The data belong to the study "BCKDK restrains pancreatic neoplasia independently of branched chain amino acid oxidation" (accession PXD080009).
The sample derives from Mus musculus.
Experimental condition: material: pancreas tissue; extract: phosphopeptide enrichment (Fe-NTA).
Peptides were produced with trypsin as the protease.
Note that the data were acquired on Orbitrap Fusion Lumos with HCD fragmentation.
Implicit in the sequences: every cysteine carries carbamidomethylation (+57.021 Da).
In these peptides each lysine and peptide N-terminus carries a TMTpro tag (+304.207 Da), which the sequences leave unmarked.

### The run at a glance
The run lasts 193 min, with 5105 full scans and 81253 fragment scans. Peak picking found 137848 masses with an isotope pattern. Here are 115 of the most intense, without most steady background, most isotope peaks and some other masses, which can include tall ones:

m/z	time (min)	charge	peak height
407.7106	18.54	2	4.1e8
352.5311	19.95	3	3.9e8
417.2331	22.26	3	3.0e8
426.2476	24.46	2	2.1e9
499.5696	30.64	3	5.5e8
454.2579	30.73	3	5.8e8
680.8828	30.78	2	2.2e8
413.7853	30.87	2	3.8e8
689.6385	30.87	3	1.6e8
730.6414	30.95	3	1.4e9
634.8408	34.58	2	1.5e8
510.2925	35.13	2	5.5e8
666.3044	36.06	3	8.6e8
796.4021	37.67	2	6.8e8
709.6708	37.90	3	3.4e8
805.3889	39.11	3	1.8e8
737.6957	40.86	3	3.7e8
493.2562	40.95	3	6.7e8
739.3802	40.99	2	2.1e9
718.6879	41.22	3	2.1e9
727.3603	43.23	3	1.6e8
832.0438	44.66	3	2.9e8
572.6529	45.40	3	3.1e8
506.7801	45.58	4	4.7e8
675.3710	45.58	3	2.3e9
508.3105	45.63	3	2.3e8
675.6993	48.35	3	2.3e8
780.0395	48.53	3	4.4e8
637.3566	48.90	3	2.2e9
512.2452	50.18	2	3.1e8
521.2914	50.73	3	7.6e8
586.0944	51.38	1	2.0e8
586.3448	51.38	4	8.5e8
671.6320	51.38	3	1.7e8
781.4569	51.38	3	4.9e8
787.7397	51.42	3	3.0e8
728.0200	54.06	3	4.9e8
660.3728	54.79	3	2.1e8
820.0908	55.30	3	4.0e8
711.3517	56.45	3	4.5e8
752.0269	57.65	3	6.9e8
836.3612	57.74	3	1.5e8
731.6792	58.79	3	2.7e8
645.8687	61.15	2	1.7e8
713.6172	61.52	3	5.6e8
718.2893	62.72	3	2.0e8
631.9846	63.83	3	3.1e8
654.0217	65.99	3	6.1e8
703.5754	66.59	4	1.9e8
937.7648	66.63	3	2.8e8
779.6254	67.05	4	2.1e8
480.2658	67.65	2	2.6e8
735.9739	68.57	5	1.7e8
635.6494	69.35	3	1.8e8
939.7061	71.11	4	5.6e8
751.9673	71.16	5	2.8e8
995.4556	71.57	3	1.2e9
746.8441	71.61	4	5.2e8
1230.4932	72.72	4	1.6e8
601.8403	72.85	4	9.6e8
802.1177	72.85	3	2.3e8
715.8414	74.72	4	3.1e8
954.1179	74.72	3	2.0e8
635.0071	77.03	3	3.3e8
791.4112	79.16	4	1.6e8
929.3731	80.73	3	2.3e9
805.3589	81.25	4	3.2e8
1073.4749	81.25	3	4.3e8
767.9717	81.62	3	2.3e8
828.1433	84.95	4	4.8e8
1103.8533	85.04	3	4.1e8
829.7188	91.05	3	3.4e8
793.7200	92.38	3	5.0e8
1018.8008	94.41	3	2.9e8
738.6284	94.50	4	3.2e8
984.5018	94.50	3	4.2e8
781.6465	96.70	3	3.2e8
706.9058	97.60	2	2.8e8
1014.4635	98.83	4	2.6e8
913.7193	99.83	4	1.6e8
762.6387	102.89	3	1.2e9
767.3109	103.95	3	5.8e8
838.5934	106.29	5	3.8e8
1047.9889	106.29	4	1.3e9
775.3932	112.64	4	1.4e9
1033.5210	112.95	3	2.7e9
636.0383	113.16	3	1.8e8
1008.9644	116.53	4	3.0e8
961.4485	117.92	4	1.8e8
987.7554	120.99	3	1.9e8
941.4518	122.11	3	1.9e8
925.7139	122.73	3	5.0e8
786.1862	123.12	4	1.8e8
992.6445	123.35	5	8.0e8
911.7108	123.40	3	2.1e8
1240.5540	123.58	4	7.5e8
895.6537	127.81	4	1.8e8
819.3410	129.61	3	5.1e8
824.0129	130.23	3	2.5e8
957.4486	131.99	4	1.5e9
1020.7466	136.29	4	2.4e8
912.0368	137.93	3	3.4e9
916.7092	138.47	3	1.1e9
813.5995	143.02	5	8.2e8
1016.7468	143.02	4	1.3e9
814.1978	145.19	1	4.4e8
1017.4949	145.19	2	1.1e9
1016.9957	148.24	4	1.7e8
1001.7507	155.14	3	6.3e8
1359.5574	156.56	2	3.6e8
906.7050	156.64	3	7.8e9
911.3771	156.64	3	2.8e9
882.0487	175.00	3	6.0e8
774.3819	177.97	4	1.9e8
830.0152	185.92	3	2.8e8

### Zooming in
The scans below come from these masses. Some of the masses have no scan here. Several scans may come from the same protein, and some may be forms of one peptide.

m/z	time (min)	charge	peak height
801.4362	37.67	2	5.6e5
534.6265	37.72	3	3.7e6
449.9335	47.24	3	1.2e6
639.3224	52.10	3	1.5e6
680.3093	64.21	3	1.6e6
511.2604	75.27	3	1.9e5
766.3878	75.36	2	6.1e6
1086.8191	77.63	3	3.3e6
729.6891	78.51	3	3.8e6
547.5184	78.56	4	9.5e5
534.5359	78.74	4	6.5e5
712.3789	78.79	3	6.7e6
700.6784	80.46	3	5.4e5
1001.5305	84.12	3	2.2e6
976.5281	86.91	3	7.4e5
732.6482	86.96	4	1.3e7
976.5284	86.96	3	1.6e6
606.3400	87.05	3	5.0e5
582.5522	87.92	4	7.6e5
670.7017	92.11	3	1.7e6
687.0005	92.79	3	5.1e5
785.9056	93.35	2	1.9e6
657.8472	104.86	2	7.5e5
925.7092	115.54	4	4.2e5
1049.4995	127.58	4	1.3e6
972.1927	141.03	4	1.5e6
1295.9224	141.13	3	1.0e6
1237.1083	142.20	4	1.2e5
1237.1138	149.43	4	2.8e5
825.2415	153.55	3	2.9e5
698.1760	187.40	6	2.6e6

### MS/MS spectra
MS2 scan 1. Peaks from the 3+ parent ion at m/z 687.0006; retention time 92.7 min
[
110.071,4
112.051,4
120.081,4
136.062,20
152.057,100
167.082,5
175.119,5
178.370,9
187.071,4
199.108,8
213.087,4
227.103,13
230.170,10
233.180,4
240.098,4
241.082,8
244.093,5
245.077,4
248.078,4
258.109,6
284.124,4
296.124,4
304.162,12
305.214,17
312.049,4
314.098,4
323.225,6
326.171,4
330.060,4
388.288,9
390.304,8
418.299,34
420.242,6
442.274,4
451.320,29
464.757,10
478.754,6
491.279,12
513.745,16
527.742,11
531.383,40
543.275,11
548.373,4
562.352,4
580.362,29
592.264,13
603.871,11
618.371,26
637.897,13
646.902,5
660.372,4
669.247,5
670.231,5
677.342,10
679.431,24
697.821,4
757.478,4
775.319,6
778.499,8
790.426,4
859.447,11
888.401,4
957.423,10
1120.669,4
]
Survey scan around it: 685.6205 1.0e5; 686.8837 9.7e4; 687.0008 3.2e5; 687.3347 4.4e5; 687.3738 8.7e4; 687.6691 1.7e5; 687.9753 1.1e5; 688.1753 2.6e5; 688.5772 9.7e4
Fragment ions:
mz,ion
451.320,y1 +K
580.362,y2 +E
679.431,y3 +V
778.499,y4 +V
775.319,b4
888.401,b5 +L
562.352,y2-H2O
677.342,b4-H3PO4
790.426,b5-H3PO4
957.423,b6-H3PO4
305.214,tag ion
Candidates, best first:
1. SS[Phospho]SELS[Phospho]PEVVEK (low, 40%)
2. SSS[Phospho]ELS[Phospho]PEVVEK (low, 40%)
3. S[Phospho]SSELS[Phospho]PEVVEK (very low, 20%)
These differ only in where the modification sits.

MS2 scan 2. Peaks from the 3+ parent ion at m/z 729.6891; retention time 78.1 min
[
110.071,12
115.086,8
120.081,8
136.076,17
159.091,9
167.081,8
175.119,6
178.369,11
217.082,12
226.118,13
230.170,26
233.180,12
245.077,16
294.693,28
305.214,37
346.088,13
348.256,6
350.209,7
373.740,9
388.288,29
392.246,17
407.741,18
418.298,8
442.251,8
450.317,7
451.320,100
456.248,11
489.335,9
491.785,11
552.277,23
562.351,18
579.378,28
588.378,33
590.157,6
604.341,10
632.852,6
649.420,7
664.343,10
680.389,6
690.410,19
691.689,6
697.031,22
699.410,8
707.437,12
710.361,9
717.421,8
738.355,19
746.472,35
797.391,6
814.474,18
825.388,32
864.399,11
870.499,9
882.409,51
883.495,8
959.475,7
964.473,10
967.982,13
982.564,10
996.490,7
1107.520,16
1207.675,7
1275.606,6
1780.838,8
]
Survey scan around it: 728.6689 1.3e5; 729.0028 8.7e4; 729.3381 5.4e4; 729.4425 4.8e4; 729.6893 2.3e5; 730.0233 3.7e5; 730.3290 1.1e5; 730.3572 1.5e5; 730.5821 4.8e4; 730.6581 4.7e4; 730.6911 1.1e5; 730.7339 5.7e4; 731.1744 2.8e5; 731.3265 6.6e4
Fragment ions:
mz,ion
451.320,y1 +K
588.378,y2 +H
294.693,y2²⁺
717.421,y3 +E
814.474,y4 +P
407.741,y4²⁺
392.246,b1 +S
552.277,b2 +C
738.355,b3 +W
825.388,b4 +S
882.409,b5 +G
1107.520,b7 +PQ
699.410,y3-H2O
350.209,y3-H2O²⁺
883.495,y5-H3PO4
442.251,y5-H3PO4²⁺
982.564,y6-H3PO4
491.785,y6-H3PO4²⁺
1207.675,y8-H3PO4
604.341,y8-H3PO4²⁺
632.852,y9-H3PO4²⁺
864.399,b5-H2O
1275.606,b9-H3PO4
710.361,a3
797.391,a4
697.031,p-H3PO4³⁺
226.118,internal PQ
110.071,immonium H
159.091,immonium W
305.214,tag ion
Candidates, best first:
1. SCWSGPQVS[Phospho]PEHK (high, 99%)

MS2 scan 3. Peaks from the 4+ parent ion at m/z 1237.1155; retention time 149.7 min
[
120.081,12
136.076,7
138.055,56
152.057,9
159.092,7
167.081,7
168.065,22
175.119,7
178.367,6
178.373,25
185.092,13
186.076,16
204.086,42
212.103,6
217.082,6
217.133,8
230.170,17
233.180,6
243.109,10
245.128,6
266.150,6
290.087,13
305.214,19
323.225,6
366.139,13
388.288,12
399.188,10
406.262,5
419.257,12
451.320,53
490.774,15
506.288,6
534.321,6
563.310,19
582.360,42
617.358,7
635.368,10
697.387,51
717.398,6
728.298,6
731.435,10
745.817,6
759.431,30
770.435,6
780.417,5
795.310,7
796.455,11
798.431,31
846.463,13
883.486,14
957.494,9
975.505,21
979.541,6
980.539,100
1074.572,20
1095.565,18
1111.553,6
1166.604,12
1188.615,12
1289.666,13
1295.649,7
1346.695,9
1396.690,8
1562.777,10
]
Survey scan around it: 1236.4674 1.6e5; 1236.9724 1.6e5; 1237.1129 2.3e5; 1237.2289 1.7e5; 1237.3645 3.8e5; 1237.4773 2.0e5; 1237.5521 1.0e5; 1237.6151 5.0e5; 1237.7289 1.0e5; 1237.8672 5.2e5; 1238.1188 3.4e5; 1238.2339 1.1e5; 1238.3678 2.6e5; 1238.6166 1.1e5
Fragment ions:
mz,ion
451.320,y1 +K
582.360,y2 +M
697.387,y3 +D
796.455,y4 +V
883.486,y5 +S
980.539,y6 +P
490.774,y6²⁺
1095.565,y7 +D
1166.604,y8 +A
1295.649,y9 +E
1396.690,y10 +T
419.257,b1 +N
506.288,b2 +S
563.310,b3 +G
759.431,b5 +PV
846.463,b6 +S
975.505,b7 +E
1074.572,b8 +V
1188.615,b9 +N
1289.666,b10 +T
1346.695,b11 +G
957.494,b7-H2O
1562.777,b13-H3PO4
731.435,a5
167.081,internal PS-H2O
185.092,internal PS
217.082,internal SE
243.109,internal NQ
399.188,internal DPSV
120.081,immonium F
305.214,tag ion
Candidates, best first:
1. NSGPVSEVNTGFS[Phospho]PEVKEELNGSFLNQTEADPSVDMK (fairly high, 85%)
2. NSGPVSEVNTGFSPEVKEELNGS[Phospho]FLNQTEADPSVDMK (very low, 10%)
These differ only in where the modification sits.

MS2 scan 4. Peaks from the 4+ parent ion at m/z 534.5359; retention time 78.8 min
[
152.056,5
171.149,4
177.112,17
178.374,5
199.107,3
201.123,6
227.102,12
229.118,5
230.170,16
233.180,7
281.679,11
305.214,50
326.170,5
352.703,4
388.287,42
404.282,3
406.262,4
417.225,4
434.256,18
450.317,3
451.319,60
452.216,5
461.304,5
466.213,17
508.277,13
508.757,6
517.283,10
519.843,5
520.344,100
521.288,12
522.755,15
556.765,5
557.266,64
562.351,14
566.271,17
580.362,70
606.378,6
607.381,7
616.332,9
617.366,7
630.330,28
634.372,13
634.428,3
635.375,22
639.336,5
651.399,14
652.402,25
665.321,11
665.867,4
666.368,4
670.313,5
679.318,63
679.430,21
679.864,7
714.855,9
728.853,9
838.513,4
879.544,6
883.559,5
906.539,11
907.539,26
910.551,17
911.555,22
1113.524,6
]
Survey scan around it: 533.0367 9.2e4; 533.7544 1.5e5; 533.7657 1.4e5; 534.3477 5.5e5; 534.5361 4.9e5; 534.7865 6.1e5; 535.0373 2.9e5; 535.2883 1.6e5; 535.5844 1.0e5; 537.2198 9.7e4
Fragment ions:
mz,ion
451.319,y1 +K
580.362,y2 +E
679.430,y3 +V
907.539,y5 +EV
635.375,b3 +RSS
466.213,b5²⁺ +S[Phospho]E
522.755,b6²⁺ +L
566.271,b7²⁺ +S
679.318,b9²⁺ +PE
728.853,b10²⁺ +V
562.351,y2-H2O
281.679,y2-H2O²⁺
617.366,b3-H2O
352.703,b4-H3PO4²⁺
417.225,b5-H3PO4²⁺
1113.524,b7-H2O
517.283,b7-H3PO4²⁺
557.266,b7-H2O²⁺
630.330,b9-H3PO4²⁺
670.313,b9-H2O²⁺
679.864,b10-H3PO4²⁺
607.381,a3
199.107,internal PE-CO
201.123,internal LS
227.102,internal PE
229.118,internal EV
326.170,internal PEV
305.214,tag ion
Candidates, best first:
1. RSSS[Phospho]ELSPEVVEK (medium, 80%)
2. RSS[Phospho]SELSPEVVEK (very low, 10%)
3. RS[Phospho]SSELSPEVVEK (very low, 10%)
These differ only in where the modification sits.

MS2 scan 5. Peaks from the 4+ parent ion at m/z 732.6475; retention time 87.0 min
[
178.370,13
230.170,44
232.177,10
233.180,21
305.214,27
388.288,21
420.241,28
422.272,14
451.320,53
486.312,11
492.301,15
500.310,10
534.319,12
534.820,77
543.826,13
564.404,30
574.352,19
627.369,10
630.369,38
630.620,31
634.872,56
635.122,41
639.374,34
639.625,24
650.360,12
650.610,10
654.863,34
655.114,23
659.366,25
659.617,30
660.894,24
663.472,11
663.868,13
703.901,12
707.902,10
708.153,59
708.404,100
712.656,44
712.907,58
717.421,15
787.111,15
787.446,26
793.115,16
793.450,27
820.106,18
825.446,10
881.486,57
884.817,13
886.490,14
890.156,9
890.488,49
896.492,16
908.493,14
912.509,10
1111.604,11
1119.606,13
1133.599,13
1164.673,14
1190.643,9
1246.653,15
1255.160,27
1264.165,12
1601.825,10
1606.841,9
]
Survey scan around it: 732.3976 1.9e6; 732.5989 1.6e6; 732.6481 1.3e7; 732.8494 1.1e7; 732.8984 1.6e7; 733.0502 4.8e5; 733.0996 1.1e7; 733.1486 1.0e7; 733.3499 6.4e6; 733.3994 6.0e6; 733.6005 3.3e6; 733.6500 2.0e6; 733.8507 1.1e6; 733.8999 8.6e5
Fragment ions:
mz,ion
451.320,y1 +K
564.404,y2 +L
663.472,y3 +V
534.319,y7²⁺
1164.673,y8 +P
660.894,y9²⁺ +R
881.486,y13²⁺
420.241,b1 +D
500.310,b3²⁺ +KF
534.820,b4-H3PO4²⁺
1133.599,b15-H3PO4²⁺
708.153,p-H3PO4⁴⁺
305.214,tag ion
708.404,p-H3PO4⁴⁺ iso1
Candidates, best first:
1. DKFS[Phospho]PTQDRPESSTVLK (high, 98%)

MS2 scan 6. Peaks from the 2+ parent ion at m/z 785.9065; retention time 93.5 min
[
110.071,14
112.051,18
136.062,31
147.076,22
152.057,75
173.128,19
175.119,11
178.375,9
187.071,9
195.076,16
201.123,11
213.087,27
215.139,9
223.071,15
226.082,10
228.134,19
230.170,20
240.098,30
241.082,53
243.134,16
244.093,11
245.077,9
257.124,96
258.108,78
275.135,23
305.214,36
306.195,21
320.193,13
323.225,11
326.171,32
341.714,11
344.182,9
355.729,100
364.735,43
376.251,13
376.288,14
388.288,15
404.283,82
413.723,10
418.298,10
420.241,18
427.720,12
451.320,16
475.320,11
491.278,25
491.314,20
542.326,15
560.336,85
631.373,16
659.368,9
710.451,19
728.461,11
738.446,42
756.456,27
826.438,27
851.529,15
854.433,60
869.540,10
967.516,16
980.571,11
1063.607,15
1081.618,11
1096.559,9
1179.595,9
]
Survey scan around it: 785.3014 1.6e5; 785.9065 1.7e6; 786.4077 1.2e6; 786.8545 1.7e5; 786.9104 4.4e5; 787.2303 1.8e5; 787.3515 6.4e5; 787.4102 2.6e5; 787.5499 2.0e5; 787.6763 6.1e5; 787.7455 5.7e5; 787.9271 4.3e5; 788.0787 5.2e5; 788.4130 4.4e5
Fragment ions:
mz,ion
147.076,y1 +Q
275.135,y2 +Q
404.283,b1 +V
491.314,b2 +S
854.433,b5 +S[Phospho]PV
967.516,b6 +L
1096.559,b7 +E
257.124,y2-H2O
258.108,y2-NH3
560.336,b3-H3PO4
756.456,b5-H3PO4
869.540,b6-H3PO4
1179.595,b8-H2O
376.288,a1
826.438,a5
326.171,internal LET-H2O
344.182,internal LET
305.214,tag ion
Candidates, best first:
1. VSS[Phospho]PVLETVQQ (high, 99%)

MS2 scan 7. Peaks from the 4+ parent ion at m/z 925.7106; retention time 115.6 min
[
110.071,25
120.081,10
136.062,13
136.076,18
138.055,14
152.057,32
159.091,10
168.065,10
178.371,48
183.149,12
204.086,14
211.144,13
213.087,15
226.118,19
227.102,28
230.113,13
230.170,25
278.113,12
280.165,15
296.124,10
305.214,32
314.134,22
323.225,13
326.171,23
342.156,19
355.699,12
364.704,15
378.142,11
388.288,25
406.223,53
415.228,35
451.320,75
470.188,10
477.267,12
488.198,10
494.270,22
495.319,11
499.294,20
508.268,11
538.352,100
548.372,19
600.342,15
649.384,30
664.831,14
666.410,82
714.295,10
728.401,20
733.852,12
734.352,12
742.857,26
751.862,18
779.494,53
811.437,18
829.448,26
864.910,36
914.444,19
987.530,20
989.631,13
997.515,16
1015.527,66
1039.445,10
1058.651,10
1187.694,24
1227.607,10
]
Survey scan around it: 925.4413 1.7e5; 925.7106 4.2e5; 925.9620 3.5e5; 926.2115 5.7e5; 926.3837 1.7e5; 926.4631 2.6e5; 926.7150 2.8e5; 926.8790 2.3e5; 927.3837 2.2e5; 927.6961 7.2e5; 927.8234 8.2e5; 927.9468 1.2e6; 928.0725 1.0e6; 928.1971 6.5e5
Fragment ions:
mz,ion
451.320,y1 +K
538.352,y2 +S
666.410,y3 +Q
779.494,y4 +L
989.631,y6 +PL
495.319,y6²⁺
499.294,b2 +GH
600.342,b3 +T
728.401,b4 +Q
364.704,b4²⁺
829.448,b5 +T
415.228,b5²⁺
1015.527,b6 +W
508.268,b6²⁺
1227.607,b8 +PD
664.831,b9²⁺ +T
751.862,b11²⁺ +SS
864.910,b13²⁺ +PE
914.444,b14²⁺ +V
649.384,y3-NH3
1058.651,y7-H3PO4
1187.694,y8-H3PO4
355.699,b4-H2O²⁺
811.437,b5-H2O
406.223,b5-H2O²⁺
997.515,b6-H2O
742.857,b11-H2O²⁺
987.530,a6
183.149,internal PL-CO
211.144,internal PL
213.087,internal PD
227.102,internal PE
230.113,internal TQ
296.124,internal PDT-H2O
314.134,internal PDT
326.171,internal PEV
378.142,internal S[Phospho]PL
488.198,internal PDTSS
110.071,immonium H
159.091,immonium W
305.214,tag ion
Candidates, best first:
1. GHTQTWPDTSSPEVMQTQVES[Phospho]PLLQSK (fairly high, 95%)

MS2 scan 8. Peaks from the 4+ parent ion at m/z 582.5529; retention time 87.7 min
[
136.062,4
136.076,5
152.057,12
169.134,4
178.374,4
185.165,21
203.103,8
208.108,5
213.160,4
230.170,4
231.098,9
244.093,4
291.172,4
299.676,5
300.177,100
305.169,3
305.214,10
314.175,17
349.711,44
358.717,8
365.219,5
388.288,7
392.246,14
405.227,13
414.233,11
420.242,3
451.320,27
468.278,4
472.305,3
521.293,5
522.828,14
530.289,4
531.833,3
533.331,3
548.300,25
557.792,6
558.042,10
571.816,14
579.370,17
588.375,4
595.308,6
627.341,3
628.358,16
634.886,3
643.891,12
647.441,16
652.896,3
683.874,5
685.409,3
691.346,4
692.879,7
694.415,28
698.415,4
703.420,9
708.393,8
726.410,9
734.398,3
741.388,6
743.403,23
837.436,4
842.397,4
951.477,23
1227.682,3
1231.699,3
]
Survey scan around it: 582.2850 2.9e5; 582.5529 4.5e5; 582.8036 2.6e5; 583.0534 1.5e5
Fragment ions:
mz,ion
451.320,y1 +K
647.441,y3 +PV
521.293,y6²⁺ +ARS[Phospho]
571.816,y7²⁺ +T
628.358,y8²⁺ +L
692.879,y9²⁺ +E
743.403,y10²⁺ +T
392.246,b1 +S
842.397,b5
472.305,y6-H3PO4²⁺
522.828,y7-H3PO4²⁺
579.370,y8-H3PO4²⁺
643.891,y9-H3PO4²⁺
683.874,y9-H2O²⁺
694.415,y10-H3PO4²⁺
734.398,y10-H2O²⁺
548.300,b3-H3PO4
708.393,b11-H3PO4²⁺
305.214,tag ion
Candidates, best first:
1. SSS[Phospho]PVTELTARS[Phospho]PVK (medium, 80%)
2. SS[Phospho]SPVTELTARS[Phospho]PVK (very low, 20%)
These differ only in where the modification sits.

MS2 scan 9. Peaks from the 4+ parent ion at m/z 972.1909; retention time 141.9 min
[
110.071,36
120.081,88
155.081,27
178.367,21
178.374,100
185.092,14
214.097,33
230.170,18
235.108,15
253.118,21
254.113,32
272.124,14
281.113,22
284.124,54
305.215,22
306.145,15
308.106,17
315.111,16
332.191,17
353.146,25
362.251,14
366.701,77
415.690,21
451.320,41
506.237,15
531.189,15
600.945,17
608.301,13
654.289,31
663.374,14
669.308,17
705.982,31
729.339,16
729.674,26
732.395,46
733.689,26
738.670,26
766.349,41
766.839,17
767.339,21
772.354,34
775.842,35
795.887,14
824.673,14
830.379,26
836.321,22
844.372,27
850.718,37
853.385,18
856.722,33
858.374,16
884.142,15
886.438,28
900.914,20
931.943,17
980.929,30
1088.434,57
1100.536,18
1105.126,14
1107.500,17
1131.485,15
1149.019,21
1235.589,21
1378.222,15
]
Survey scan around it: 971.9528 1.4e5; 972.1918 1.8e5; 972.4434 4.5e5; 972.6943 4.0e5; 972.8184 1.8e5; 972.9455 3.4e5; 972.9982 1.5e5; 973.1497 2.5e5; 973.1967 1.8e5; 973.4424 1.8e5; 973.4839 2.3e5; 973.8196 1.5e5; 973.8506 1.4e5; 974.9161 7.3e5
Fragment ions:
mz,ion
253.118,y2 +SF
1088.434,y10
663.374,b3 +SRD
332.191,b3²⁺
830.379,b4 +S[Phospho]
415.690,b4²⁺
775.842,b12²⁺
844.372,b13²⁺ +H
900.914,b14²⁺ +L
600.945,b14³⁺
980.929,b15²⁺ +C
654.289,b15³⁺
1107.500,b18²⁺ +PGV
738.670,b18³⁺
772.354,b19³⁺ +T
235.108,y2-H2O
306.145,y3-H2O
732.395,b4-H3PO4
366.701,b4-H3PO4²⁺
766.839,b12-H2O²⁺
931.943,b15-H3PO4²⁺
1149.019,b19-H2O²⁺
155.081,internal PG
185.092,internal PS
254.113,internal PSS-H2O
272.124,internal PSS
284.124,internal PGE
308.106,internal CF
315.111,internal CPG
531.189,internal PGESC
110.071,immonium H
120.081,immonium F
305.215,tag ion
767.339,b12-H2O²⁺ iso1
Candidates, best first:
1. SRDS[Phospho]PTGSSGSFHLCPGVTPSSIVPGESCFSASF (fairly high, 90%)

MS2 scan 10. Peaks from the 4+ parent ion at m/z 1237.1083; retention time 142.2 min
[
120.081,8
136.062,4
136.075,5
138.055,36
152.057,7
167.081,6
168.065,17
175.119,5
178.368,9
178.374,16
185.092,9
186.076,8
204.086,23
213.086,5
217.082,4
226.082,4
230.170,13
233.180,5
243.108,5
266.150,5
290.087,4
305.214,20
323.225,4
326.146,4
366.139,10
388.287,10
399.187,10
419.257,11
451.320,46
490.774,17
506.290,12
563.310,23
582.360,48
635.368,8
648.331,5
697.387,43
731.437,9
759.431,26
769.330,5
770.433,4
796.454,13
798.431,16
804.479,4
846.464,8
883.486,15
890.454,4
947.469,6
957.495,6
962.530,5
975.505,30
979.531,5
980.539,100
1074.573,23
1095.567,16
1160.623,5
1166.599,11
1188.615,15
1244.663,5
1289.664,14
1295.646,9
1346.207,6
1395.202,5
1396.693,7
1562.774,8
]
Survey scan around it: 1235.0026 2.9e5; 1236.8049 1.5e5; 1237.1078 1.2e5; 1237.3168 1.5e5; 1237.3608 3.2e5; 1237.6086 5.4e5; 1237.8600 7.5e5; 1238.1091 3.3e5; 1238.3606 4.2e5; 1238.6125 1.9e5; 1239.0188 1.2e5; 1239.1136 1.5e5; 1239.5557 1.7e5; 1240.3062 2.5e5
The same precursor as scan 3, but 7 min earlier. Recurring here: scan 3's y4, y5, y6, y6²⁺, y7, y8, y9 and y10.
Fragment ions:
mz,ion
451.320,y1 +K
582.360,y2 +M
697.387,y3 +D
796.454,y4 +V
883.486,y5 +S
980.539,y6 +P
490.774,y6²⁺
1095.567,y7 +D
1166.599,y8 +A
1295.646,y9 +E
648.331,y9²⁺
1396.693,y10 +T
419.257,b1 +N
506.290,b2 +S
563.310,b3 +G
759.431,b5 +PV
846.464,b6 +S
975.505,b7 +E
1074.573,b8 +V
1188.615,b9 +N
1289.664,b10 +T
1395.202,b20²⁺
962.530,y6-H2O
957.495,b7-H2O
1562.774,b13-H3PO4
1160.623,b17-H3PO4²⁺
1346.207,b20-H3PO4²⁺
731.437,a5
167.081,internal PS-H2O
185.092,internal PS
213.086,internal DP
217.082,internal SE
243.108,internal NQ
399.187,internal DPSV
804.479,internal KEEL
120.081,immonium F
305.214,tag ion
Candidates, best first:
1. NSGPVSEVNTGFS[Phospho]PEVKEELNGSFLNQTEADPSVDMK (fairly high, 95%)

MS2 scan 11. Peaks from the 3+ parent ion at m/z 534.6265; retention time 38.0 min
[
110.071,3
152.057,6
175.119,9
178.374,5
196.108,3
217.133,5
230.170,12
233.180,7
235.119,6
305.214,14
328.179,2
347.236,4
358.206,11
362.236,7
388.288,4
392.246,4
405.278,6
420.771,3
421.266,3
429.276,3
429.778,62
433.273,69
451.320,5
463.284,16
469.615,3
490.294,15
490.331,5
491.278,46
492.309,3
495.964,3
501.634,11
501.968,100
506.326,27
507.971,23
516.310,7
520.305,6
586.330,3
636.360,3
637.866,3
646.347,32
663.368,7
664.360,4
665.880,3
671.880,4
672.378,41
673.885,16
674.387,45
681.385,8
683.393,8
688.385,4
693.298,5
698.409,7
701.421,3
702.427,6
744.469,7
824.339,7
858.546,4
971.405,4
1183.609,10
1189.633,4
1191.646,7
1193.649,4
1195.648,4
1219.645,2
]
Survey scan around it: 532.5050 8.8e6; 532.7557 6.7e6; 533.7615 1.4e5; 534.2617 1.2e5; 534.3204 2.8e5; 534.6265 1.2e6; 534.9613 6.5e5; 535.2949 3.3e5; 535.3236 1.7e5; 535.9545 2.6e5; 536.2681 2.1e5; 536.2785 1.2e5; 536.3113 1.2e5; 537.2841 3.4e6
Fragment ions:
mz,ion
175.119,y1 +R
858.546,y5
429.778,y5²⁺
392.246,b1 +S
520.305,b3 +GA
744.469,y4-NH3
646.347,b5-H3PO4
492.309,a3
501.968,p-H3PO4³⁺
305.214,tag ion
Candidates, best first:
1. SGAGS[Phospho]PPGKR (fairly high, 90%)

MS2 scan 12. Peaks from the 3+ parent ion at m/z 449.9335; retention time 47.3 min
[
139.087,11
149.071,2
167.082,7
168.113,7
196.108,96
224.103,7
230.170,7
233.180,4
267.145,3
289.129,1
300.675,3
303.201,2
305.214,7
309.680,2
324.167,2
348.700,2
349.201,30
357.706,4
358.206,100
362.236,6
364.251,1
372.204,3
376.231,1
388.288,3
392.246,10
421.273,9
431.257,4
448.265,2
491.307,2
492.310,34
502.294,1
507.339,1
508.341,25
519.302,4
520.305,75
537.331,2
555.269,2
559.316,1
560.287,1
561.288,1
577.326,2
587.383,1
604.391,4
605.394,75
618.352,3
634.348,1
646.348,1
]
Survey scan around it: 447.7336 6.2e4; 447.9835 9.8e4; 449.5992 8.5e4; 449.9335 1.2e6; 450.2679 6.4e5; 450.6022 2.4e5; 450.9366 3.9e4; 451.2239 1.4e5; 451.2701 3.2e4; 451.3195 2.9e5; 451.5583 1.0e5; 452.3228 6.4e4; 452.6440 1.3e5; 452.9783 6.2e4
Fragment ions:
mz,ion
508.341,y2 +GK
605.394,y3 +P
303.201,y3²⁺
392.246,b1 +S
520.305,b3 +GA
577.326,b4 +G
646.348,b5 +S[Dehydrated]
587.383,y3-H2O
431.257,b2-H2O
502.294,b3-H2O
559.316,b4-H2O
364.251,a1
421.273,a2
492.310,a3
618.352,a5
139.087,internal S[Dehydrated]P-CO
149.071,internal S[Dehydrated]P-H2O
167.082,internal S[Dehydrated]P
224.103,internal GS[Dehydrated]P
305.214,tag ion
Candidates, best first:
1. SGAGS[Dehydrated]PPGK (fairly high, 85%)

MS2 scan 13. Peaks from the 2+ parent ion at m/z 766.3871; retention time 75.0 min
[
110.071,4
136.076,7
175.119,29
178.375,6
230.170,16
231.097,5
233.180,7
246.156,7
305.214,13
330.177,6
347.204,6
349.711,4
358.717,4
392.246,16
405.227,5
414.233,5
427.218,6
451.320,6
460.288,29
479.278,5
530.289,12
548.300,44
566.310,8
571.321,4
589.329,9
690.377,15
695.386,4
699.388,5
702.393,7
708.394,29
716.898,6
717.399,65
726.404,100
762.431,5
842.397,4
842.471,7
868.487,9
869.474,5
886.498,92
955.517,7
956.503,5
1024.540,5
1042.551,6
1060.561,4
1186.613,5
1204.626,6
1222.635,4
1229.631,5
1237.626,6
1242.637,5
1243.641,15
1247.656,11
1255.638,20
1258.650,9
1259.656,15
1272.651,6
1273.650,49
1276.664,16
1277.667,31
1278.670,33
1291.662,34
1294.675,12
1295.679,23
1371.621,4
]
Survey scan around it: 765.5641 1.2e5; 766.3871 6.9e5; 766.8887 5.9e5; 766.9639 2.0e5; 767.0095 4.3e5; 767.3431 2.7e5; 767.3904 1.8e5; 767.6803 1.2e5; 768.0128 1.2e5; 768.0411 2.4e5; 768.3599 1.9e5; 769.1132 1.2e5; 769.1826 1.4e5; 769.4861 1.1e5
Fragment ions:
mz,ion
175.119,y1 +R
246.156,y2 +A
347.204,y3 +T
460.288,y4 +L
589.329,y5 +E
690.377,y6 +T
886.498,y8 +PV
392.246,b1 +S
479.278,b2 +S
842.397,b5 +S[Phospho]PV
330.177,y3-NH3
571.321,y5-H2O
868.487,y8-H2O
869.474,y8-NH3
955.517,y9-H3PO4
1042.551,y10-H3PO4
548.300,b3-H3PO4
717.399,p-H3PO4²⁺
427.218,internal PVTE
305.214,tag ion
Candidates, best first:
1. SSS[Phospho]PVTELTAR (high, 99%)

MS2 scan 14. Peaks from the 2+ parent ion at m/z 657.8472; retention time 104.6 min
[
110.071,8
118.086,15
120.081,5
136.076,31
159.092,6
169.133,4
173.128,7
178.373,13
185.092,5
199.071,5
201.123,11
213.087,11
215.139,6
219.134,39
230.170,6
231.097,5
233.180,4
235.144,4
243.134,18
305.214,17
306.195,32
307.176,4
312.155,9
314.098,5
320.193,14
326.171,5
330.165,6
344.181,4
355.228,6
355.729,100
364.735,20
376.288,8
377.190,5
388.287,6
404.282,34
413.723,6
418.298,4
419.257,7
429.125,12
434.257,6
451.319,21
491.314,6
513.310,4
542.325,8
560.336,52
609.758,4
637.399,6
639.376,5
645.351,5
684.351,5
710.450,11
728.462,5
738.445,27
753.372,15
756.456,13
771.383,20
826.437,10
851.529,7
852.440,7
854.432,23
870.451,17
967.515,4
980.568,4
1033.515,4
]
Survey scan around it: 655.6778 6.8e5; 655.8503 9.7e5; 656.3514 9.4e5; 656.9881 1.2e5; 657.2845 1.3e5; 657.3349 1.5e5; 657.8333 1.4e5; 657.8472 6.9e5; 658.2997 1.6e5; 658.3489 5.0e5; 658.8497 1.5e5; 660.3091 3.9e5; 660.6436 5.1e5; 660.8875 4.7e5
Relative to scan 6, this peptide measures about 256.12 Da lighter. The peaks in common include scan 6's b1, b2, b5 and b6.
Fragment ions:
mz,ion
118.086,y1 +V
219.134,y2 +T
404.282,b1 +V
491.314,b2 +S
854.432,b5 +S[Phospho]PV
967.515,b6 +L
201.123,y2-H2O
330.165,y3-H2O
639.376,y6-H2O
756.456,b5-H3PO4
376.288,a1
826.437,a5
326.171,internal LET-H2O
344.181,internal LET
305.214,tag ion
Candidates, best first:
1. VSS[Phospho]PVLETV (high, 99%)

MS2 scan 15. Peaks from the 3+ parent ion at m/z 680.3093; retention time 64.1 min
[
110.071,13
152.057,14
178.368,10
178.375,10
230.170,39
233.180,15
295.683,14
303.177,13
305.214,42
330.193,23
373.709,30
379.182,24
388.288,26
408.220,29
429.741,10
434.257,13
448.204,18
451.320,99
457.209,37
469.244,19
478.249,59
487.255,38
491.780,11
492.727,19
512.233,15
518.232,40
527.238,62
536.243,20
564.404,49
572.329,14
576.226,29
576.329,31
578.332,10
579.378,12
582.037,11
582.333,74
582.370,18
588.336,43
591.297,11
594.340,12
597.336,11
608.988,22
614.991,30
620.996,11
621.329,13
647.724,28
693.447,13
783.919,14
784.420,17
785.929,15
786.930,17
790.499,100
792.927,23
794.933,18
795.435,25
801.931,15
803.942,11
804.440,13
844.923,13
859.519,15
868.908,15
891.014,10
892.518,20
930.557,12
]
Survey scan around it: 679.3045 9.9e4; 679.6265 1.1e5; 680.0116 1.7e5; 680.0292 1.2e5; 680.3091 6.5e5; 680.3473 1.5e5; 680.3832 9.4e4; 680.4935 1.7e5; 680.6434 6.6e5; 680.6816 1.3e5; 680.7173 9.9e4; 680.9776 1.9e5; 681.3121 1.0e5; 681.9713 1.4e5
Fragment ions:
mz,ion
451.320,y1 +K
564.404,y2 +L
693.447,y3 +E
790.499,y4 +P
434.257,b1 +E
295.683,b2²⁺ +R
379.182,b3²⁺ +S[Phospho]
859.519,y5-H3PO4
930.557,y6-H3PO4
330.193,b3-H3PO4²⁺
373.709,b4-H3PO4²⁺
457.209,b5-H3PO4²⁺
492.727,b6-H3PO4²⁺
576.226,b7-H3PO4²⁺
305.214,tag ion
Candidates, best first:
1. ERS[Phospho]SS[Phospho]AS[Phospho]PELK (fairly high, 95%)

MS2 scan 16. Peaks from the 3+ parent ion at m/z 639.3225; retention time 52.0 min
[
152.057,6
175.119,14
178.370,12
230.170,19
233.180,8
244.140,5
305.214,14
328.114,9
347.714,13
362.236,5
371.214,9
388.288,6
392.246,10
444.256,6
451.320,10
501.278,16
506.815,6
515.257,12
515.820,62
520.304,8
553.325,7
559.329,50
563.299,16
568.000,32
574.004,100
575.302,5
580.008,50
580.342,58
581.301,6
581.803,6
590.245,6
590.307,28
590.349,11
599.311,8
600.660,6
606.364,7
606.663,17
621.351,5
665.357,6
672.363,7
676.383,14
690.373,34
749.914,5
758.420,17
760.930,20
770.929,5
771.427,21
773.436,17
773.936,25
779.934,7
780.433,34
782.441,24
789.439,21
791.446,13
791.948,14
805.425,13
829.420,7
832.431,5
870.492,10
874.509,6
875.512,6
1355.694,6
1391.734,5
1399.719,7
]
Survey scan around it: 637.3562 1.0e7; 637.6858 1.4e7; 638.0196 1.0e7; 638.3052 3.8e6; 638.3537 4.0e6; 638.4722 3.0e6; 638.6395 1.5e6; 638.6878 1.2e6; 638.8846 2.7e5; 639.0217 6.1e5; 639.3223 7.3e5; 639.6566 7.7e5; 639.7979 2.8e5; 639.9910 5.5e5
Fragment ions:
mz,ion
175.119,y1 +R
392.246,b1 +S
520.304,b2 +Q
621.351,b3 +T
244.140,y2-H3PO4
444.256,y4-H3PO4
501.278,y5-H3PO4
515.820,y7-H3PO4²⁺
599.311,y8-H3PO4²⁺
690.373,b4-H3PO4
606.663,p-H3PO4³⁺
305.214,tag ion
Candidates, best first:
1. SQTS[Phospho]PKGSLS[Phospho]R (fairly high, 90%)
2. SQTS[Phospho]PKGS[Phospho]LSR (very low, 10%)
These differ only in where the modification sits.

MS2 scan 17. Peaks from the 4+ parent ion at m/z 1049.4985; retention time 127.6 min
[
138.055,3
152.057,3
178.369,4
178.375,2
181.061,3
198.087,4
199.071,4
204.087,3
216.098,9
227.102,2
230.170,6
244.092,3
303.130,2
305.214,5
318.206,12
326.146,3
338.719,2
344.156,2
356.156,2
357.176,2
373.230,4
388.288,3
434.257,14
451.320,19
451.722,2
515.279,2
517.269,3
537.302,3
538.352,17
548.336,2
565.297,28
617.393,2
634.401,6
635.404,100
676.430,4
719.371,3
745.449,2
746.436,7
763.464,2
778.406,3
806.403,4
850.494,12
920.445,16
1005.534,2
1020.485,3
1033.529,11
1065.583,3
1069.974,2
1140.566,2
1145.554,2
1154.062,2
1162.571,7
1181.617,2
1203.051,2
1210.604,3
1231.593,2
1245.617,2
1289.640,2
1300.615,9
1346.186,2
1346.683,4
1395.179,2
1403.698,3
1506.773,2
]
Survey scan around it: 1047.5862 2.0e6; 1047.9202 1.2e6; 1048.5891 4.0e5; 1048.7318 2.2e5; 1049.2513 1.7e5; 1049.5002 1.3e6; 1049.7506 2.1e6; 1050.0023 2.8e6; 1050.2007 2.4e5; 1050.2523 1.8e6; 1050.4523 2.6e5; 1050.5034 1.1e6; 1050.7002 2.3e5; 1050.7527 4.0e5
Fragment ions:
mz,ion
451.320,y1 +K
538.352,y2 +S
635.404,y3 +P
318.206,y3²⁺
763.464,y4 +Q
850.494,y5 +S
1065.583,y7 +SQ
434.257,b1 +E
565.297,b2 +M
719.371,b4 +PG
806.403,b5 +S
920.445,b6 +N
1033.529,b7 +I
1162.571,b8 +E
617.393,y3-H2O
745.449,y4-H2O
746.436,y4-NH3
373.230,y4-H2O²⁺
1145.554,b8-NH3
1231.593,b9-H3PO4
1203.051,b19-H3PO4²⁺
1395.179,b23-H3PO4²⁺
537.302,a2
778.406,a5
1005.534,a7
198.087,internal QS-H2O
216.098,internal QS
227.102,internal PE
244.092,internal DQ
303.130,internal SQS
326.146,internal QSQ-H2O
344.156,internal QSQ
356.156,internal PGSN
357.176,internal NIE
305.214,tag ion
Candidates, best first:
1. EMPGSNIES[Phospho]S[Phospho]PEVEERPAVLSALDQSQSQPSK (medium, 80%)
2. EMPGSNIESS[Phospho]PEVEERPAVLS[Phospho]ALDQSQSQPSK (very low, 10%)
These differ only in where the modification sits.

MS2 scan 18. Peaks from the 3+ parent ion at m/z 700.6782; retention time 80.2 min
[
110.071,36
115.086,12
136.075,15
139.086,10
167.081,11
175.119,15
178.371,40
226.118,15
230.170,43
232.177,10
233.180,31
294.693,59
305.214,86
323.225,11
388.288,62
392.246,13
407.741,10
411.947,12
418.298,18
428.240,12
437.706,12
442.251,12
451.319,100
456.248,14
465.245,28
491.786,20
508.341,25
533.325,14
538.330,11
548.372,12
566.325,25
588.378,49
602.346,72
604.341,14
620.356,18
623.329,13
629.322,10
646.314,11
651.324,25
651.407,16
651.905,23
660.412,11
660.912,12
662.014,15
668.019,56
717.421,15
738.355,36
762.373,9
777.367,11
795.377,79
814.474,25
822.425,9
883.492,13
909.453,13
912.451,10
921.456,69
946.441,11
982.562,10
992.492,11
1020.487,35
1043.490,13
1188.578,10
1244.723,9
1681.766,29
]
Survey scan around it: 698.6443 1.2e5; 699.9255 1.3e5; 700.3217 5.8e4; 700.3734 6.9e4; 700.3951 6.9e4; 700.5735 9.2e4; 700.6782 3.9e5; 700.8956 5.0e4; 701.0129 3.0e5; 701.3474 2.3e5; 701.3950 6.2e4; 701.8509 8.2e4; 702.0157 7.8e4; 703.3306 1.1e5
Relative to scan 2, the neutral mass is about 87.03 Da lighter. Recurring here: scan 2's y1, y2, y2²⁺, y3, y4 and y4²⁺. Shifted by that mass: scan 2's b2 to 465.245 (b1 here), b3 to 651.324 (b2 here), b4 to 738.355 (b3 here), b5 to 795.377 (b4 here), b7 to 1020.487 (b6 here).
Fragment ions:
mz,ion
451.319,y1 +K
588.378,y2 +H
294.693,y2²⁺
717.421,y3 +E
814.474,y4 +P
407.741,y4²⁺
465.245,b1 +C
651.324,b2 +W
738.355,b3 +S
795.377,b4 +G
1020.487,b6 +PQ
883.492,y5-H3PO4
442.251,y5-H3PO4²⁺
982.562,y6-H3PO4
491.786,y6-H3PO4²⁺
604.341,y8-H3PO4²⁺
777.367,b4-H2O
1188.578,b8-H3PO4
623.329,a2
992.492,a6
668.019,p-H3PO4³⁺
226.118,internal PQ
110.071,immonium H
305.214,tag ion
Candidates, best first:
1. CWSGPQVS[Phospho]PEHK (high, 99%)

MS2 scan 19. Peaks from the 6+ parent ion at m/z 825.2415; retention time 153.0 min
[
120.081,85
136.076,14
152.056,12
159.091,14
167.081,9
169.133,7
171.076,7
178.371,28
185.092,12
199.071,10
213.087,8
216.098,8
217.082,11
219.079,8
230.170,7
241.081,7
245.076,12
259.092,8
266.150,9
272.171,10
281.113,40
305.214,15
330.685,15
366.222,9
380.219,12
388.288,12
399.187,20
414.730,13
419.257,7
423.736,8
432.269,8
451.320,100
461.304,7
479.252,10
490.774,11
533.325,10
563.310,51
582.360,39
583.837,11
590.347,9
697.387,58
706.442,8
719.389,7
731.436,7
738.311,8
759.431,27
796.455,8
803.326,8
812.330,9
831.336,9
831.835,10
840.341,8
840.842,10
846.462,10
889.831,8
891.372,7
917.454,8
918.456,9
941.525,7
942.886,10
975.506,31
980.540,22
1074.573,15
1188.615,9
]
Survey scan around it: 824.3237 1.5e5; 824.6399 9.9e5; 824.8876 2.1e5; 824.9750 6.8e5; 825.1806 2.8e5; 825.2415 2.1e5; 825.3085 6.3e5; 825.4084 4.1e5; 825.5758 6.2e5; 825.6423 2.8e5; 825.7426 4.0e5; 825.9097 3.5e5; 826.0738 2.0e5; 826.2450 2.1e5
Compared with scan 3, the neutral mass is about 0.97 Da heavier. Shared peaks include scan 3's b8, b9, y1, y2, y3, y4, y6 and y6²⁺.
Fragment ions:
mz,ion
451.320,y1 +K
582.360,y2 +M
697.387,y3 +D
796.455,y4 +V
980.540,y6 +PS
490.774,y6²⁺
419.257,b1 +N
563.310,b3 +SG
759.431,b5 +PV
846.462,b6 +S
975.506,b7 +E
1074.573,b8 +V
1188.615,b9 +N
731.436,a5
167.081,internal PS-H2O
185.092,internal PS
199.071,internal SE-H2O
213.087,internal DP
216.098,internal NT
217.082,internal SE
241.081,internal EE-H2O
259.092,internal EE
399.187,internal DPSV
120.081,immonium F
305.214,tag ion
Candidates, best first:
1. NSGPVSEVNTGFS[Phospho]PEVKEELN[Deamidated]GSFLNQTEADPSVDMK (low, 60%)
2. NSGPVSEVNTGFS[Phospho]PEVKEELNGSFLN[Deamidated]QTEADPSVDMK (very low, 15%)
3. NSGPVSEVNTGFS[Phospho]PEVKEELNGSFLNQTEADPSVDMK as its M+1 isotope (very low, 5%)
The 1 Da shift has two readings: isotope or deamidation.

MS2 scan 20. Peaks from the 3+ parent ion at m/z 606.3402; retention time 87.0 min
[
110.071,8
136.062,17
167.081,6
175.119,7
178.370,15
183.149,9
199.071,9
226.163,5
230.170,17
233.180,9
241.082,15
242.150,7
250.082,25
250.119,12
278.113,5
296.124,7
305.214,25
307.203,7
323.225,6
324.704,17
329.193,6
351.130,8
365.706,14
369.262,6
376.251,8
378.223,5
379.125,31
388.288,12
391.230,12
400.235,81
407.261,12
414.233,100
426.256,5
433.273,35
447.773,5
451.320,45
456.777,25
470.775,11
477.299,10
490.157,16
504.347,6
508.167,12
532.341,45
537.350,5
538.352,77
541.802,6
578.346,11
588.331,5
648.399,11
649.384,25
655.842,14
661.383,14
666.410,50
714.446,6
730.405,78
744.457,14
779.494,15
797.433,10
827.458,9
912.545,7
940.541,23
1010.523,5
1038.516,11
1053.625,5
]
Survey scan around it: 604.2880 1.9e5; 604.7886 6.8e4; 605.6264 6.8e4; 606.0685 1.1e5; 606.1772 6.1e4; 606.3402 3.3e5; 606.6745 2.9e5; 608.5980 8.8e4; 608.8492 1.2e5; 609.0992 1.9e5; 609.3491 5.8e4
Compared with scan 7, this peptide measures about 1882.81 Da lighter. Recurring here: that scan's y1, y2, y3 and y4.
Fragment ions:
mz,ion
451.320,y1 +K
226.163,y1²⁺
538.352,y2 +S
666.410,y3 +Q
779.494,y4 +L
433.273,b1 +Q
532.341,b2 +V
661.383,b3 +E
1038.516,b6 +S[Phospho]PL
648.399,y3-H2O
649.384,y3-NH3
324.704,y3-H2O²⁺
730.405,b4-H3PO4
827.458,b5-H3PO4
940.541,b6-H3PO4
1053.625,b7-H3PO4
504.347,a2
1010.523,a6
242.150,internal LQ
305.214,tag ion
Candidates, best first:
1. QVES[Phospho]PLLQSK (high, 99%)

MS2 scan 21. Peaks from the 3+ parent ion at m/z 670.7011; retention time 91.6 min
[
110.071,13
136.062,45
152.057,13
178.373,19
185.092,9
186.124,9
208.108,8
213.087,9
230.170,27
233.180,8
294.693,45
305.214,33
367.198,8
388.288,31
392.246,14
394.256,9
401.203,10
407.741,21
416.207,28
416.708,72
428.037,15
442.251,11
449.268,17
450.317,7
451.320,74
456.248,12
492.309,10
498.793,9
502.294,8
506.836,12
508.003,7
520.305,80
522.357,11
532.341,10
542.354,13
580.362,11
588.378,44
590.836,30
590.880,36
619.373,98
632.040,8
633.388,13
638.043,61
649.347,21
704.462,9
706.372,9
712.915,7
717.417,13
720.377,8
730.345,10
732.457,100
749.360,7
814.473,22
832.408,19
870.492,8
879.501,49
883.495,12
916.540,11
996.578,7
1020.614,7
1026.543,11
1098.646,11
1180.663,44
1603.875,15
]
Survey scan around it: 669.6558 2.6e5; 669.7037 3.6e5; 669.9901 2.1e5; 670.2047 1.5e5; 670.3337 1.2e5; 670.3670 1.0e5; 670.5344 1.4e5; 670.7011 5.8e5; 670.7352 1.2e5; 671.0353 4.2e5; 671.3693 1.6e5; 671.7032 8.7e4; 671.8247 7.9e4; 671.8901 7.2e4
Fragment ions:
mz,ion
451.320,y1 +K
588.378,y2 +H
294.693,y2²⁺
717.417,y3 +E
814.473,y4 +P
407.741,y4²⁺
392.246,b1 +S
520.305,b2 +Q
619.373,b3 +V
732.457,b4 +L
916.540,b6 +PS
883.495,y5-H3PO4
442.251,y5-H3PO4²⁺
996.578,y6-H3PO4
498.793,y6-H3PO4²⁺
1180.663,y8-H3PO4
590.836,y8-H3PO4²⁺
502.294,b2-H2O
1098.646,b8-H3PO4
492.309,a2
704.462,a4
638.043,p-H3PO4³⁺
185.092,internal PS
110.071,immonium H
305.214,tag ion
Candidates, best first:
1. SQVLPSLS[Phospho]PEHK (high, 99%)

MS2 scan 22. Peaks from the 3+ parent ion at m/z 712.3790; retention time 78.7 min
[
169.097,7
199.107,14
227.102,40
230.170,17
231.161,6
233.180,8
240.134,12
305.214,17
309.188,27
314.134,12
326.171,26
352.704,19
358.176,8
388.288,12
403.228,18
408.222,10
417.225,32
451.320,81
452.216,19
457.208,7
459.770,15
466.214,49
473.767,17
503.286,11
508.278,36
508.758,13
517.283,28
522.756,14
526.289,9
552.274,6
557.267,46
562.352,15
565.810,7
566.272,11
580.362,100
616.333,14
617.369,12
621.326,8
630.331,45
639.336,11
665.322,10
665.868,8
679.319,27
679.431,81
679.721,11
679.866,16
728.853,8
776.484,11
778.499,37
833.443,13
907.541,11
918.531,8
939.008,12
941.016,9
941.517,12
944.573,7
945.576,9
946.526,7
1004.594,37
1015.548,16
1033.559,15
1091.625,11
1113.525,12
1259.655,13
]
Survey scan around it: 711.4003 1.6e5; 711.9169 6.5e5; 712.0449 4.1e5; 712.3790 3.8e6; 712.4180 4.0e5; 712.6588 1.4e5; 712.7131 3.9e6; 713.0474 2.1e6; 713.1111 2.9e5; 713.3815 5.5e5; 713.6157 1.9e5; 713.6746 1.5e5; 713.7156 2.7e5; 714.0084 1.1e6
Fragment ions:
mz,ion
451.320,y1 +K
580.362,y2 +E
679.431,y3 +V
778.499,y4 +V
907.541,y5 +E
1004.594,y6 +P
1091.625,y7 +S
231.161,b1²⁺ +R
358.176,b3²⁺ +SS[Phospho]
466.214,b5²⁺ +SE
522.756,b6²⁺ +L
566.272,b7²⁺ +S
679.319,b9²⁺ +PE
728.853,b10²⁺ +V
562.352,y2-H2O
617.369,b3-H3PO4
309.188,b3-H3PO4²⁺
352.704,b4-H3PO4²⁺
833.443,b5-H3PO4
417.225,b5-H3PO4²⁺
457.208,b5-H2O²⁺
946.526,b6-H3PO4
473.767,b6-H3PO4²⁺
1033.559,b7-H3PO4
1113.525,b7-H2O
517.283,b7-H3PO4²⁺
557.267,b7-H2O²⁺
565.810,b8-H3PO4²⁺
1259.655,b9-H3PO4
630.331,b9-H3PO4²⁺
679.866,b10-H3PO4²⁺
679.721,p-H3PO4³⁺
199.107,internal PE-CO
227.102,internal PE
314.134,internal SPE
326.171,internal PEV
305.214,tag ion
Candidates, best first:
1. RSS[Phospho]SELSPEVVEK (medium, 75%)
2. RS[Phospho]SSELSPEVVEK (very low, 20%)
These differ only in where the modification sits.

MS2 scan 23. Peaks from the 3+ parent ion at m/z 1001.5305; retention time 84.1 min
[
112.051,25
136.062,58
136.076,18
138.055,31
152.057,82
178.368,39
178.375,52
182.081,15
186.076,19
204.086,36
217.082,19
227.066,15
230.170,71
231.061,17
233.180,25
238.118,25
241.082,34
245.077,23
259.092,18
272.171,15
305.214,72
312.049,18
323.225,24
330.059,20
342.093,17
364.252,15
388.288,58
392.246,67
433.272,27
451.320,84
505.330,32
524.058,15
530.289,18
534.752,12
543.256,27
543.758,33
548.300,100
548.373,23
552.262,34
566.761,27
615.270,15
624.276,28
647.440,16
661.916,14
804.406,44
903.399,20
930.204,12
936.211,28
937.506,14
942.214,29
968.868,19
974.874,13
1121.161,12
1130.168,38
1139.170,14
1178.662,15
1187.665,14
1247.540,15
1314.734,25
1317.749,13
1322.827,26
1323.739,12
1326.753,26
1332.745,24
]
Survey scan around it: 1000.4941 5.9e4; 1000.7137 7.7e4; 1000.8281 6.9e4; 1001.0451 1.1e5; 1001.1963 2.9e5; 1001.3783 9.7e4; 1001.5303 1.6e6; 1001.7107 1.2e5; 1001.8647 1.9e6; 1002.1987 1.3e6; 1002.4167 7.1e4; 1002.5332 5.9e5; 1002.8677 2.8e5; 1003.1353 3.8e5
Fragment ions:
mz,ion
451.320,y1 +K
1322.827,y6
661.916,y6²⁺
392.246,b1 +S
1130.168,y15-H3PO4²⁺
548.300,b3-H3PO4
364.252,a1
968.868,p-H3PO4³⁺
305.214,tag ion
Candidates, best first:
1. SSS[Phospho]PVTELTARS[Phospho]PVKQDK (low, 45%)
2. SSS[Phospho]PVT[Phospho]ELTARSPVKQDK (very low, 10%)
These differ only in where the modification sits.

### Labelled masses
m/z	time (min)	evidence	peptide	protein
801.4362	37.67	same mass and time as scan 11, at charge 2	SGAGS[Phospho]PPGKR	Srrm2
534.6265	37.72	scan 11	SGAGS[Phospho]PPGKR	Srrm2
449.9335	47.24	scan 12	SGAGS[Dehydrated]PPGK	Srrm2
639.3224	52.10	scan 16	SQTS[Phospho]PKGSLS[Phospho]R (site uncertain)	Srrm2
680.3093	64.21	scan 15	ERS[Phospho]SS[Phospho]AS[Phospho]PELK	Srrm2
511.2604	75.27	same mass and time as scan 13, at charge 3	SSS[Phospho]PVTELTAR	Srrm2
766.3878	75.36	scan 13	SSS[Phospho]PVTELTAR	Srrm2
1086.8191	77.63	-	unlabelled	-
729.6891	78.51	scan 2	SCWSGPQVS[Phospho]PEHK	Srrm2
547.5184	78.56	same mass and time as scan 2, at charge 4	SCWSGPQVS[Phospho]PEHK	Srrm2
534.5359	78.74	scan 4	RSSS[Phospho]ELSPEVVEK (site uncertain)	Srrm2
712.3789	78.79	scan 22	RSS[Phospho]SELSPEVVEK (site uncertain)	Srrm2
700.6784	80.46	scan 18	CWSGPQVS[Phospho]PEHK	Srrm2
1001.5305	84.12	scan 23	SSS[Phospho]PVTELTARS[Phospho]PVKQDK (only a guess)	Srrm2, if the peptide is right
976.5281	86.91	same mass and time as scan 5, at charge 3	DKFS[Phospho]PTQDRPESSTVLK	Srrm2
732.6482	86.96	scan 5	DKFS[Phospho]PTQDRPESSTVLK	Srrm2
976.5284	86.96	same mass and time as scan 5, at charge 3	DKFS[Phospho]PTQDRPESSTVLK	Srrm2
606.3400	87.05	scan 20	QVES[Phospho]PLLQSK	Srrm2
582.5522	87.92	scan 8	SSS[Phospho]PVTELTARS[Phospho]PVK (site uncertain)	Srrm2
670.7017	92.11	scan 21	SQVLPSLS[Phospho]PEHK	Srrm2
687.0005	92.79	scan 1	SS[Phospho]SELS[Phospho]PEVVEK (site uncertain)	Srrm2
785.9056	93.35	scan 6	VSS[Phospho]PVLETVQQ	Srrm2
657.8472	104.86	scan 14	VSS[Phospho]PVLETV	Srrm2
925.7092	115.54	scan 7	GHTQTWPDTSSPEVMQTQVES[Phospho]PLLQSK	Srrm2
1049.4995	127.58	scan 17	EMPGSNIES[Phospho]S[Phospho]PEVEERPAVLSALDQSQSQPSK (site uncertain)	Srrm2
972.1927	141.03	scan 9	SRDS[Phospho]PTGSSGSFHLCPGVTPSSIVPGESCFSASF	Srrm2
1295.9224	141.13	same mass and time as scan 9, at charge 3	SRDS[Phospho]PTGSSGSFHLCPGVTPSSIVPGESCFSASF	Srrm2
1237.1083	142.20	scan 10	NSGPVSEVNTGFS[Phospho]PEVKEELNGSFLNQTEADPSVDMK	Srrm2
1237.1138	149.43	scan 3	NSGPVSEVNTGFS[Phospho]PEVKEELNGSFLNQTEADPSVDMK (site uncertain)	Srrm2
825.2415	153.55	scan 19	NSGPVSEVNTGFS[Phospho]PEVKEELN[Deamidated]GSFLNQTEADPSVDMK (uncertain)	Srrm2, if the peptide is right
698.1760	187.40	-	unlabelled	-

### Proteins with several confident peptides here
- Scans 1, 2, 3, 4, 5, 6, 7, 8, 9, 10, 11, 12, 13, 14, 15, 16, 17, 18, 20, 21 and 22: 19 peptides of Serine/arginine repetitive matrix protein 2 (Srrm2, Q8BTI8). These scans cover residues 990-1023, 1028-1080, 1148-1164, 1175-1184, 1209-1252, 1261-1273, 1293-1329, 1337-1349, 1358-1368 and 1374-1384 of its 2703 residues. Scans 19 and 23 may belong here too.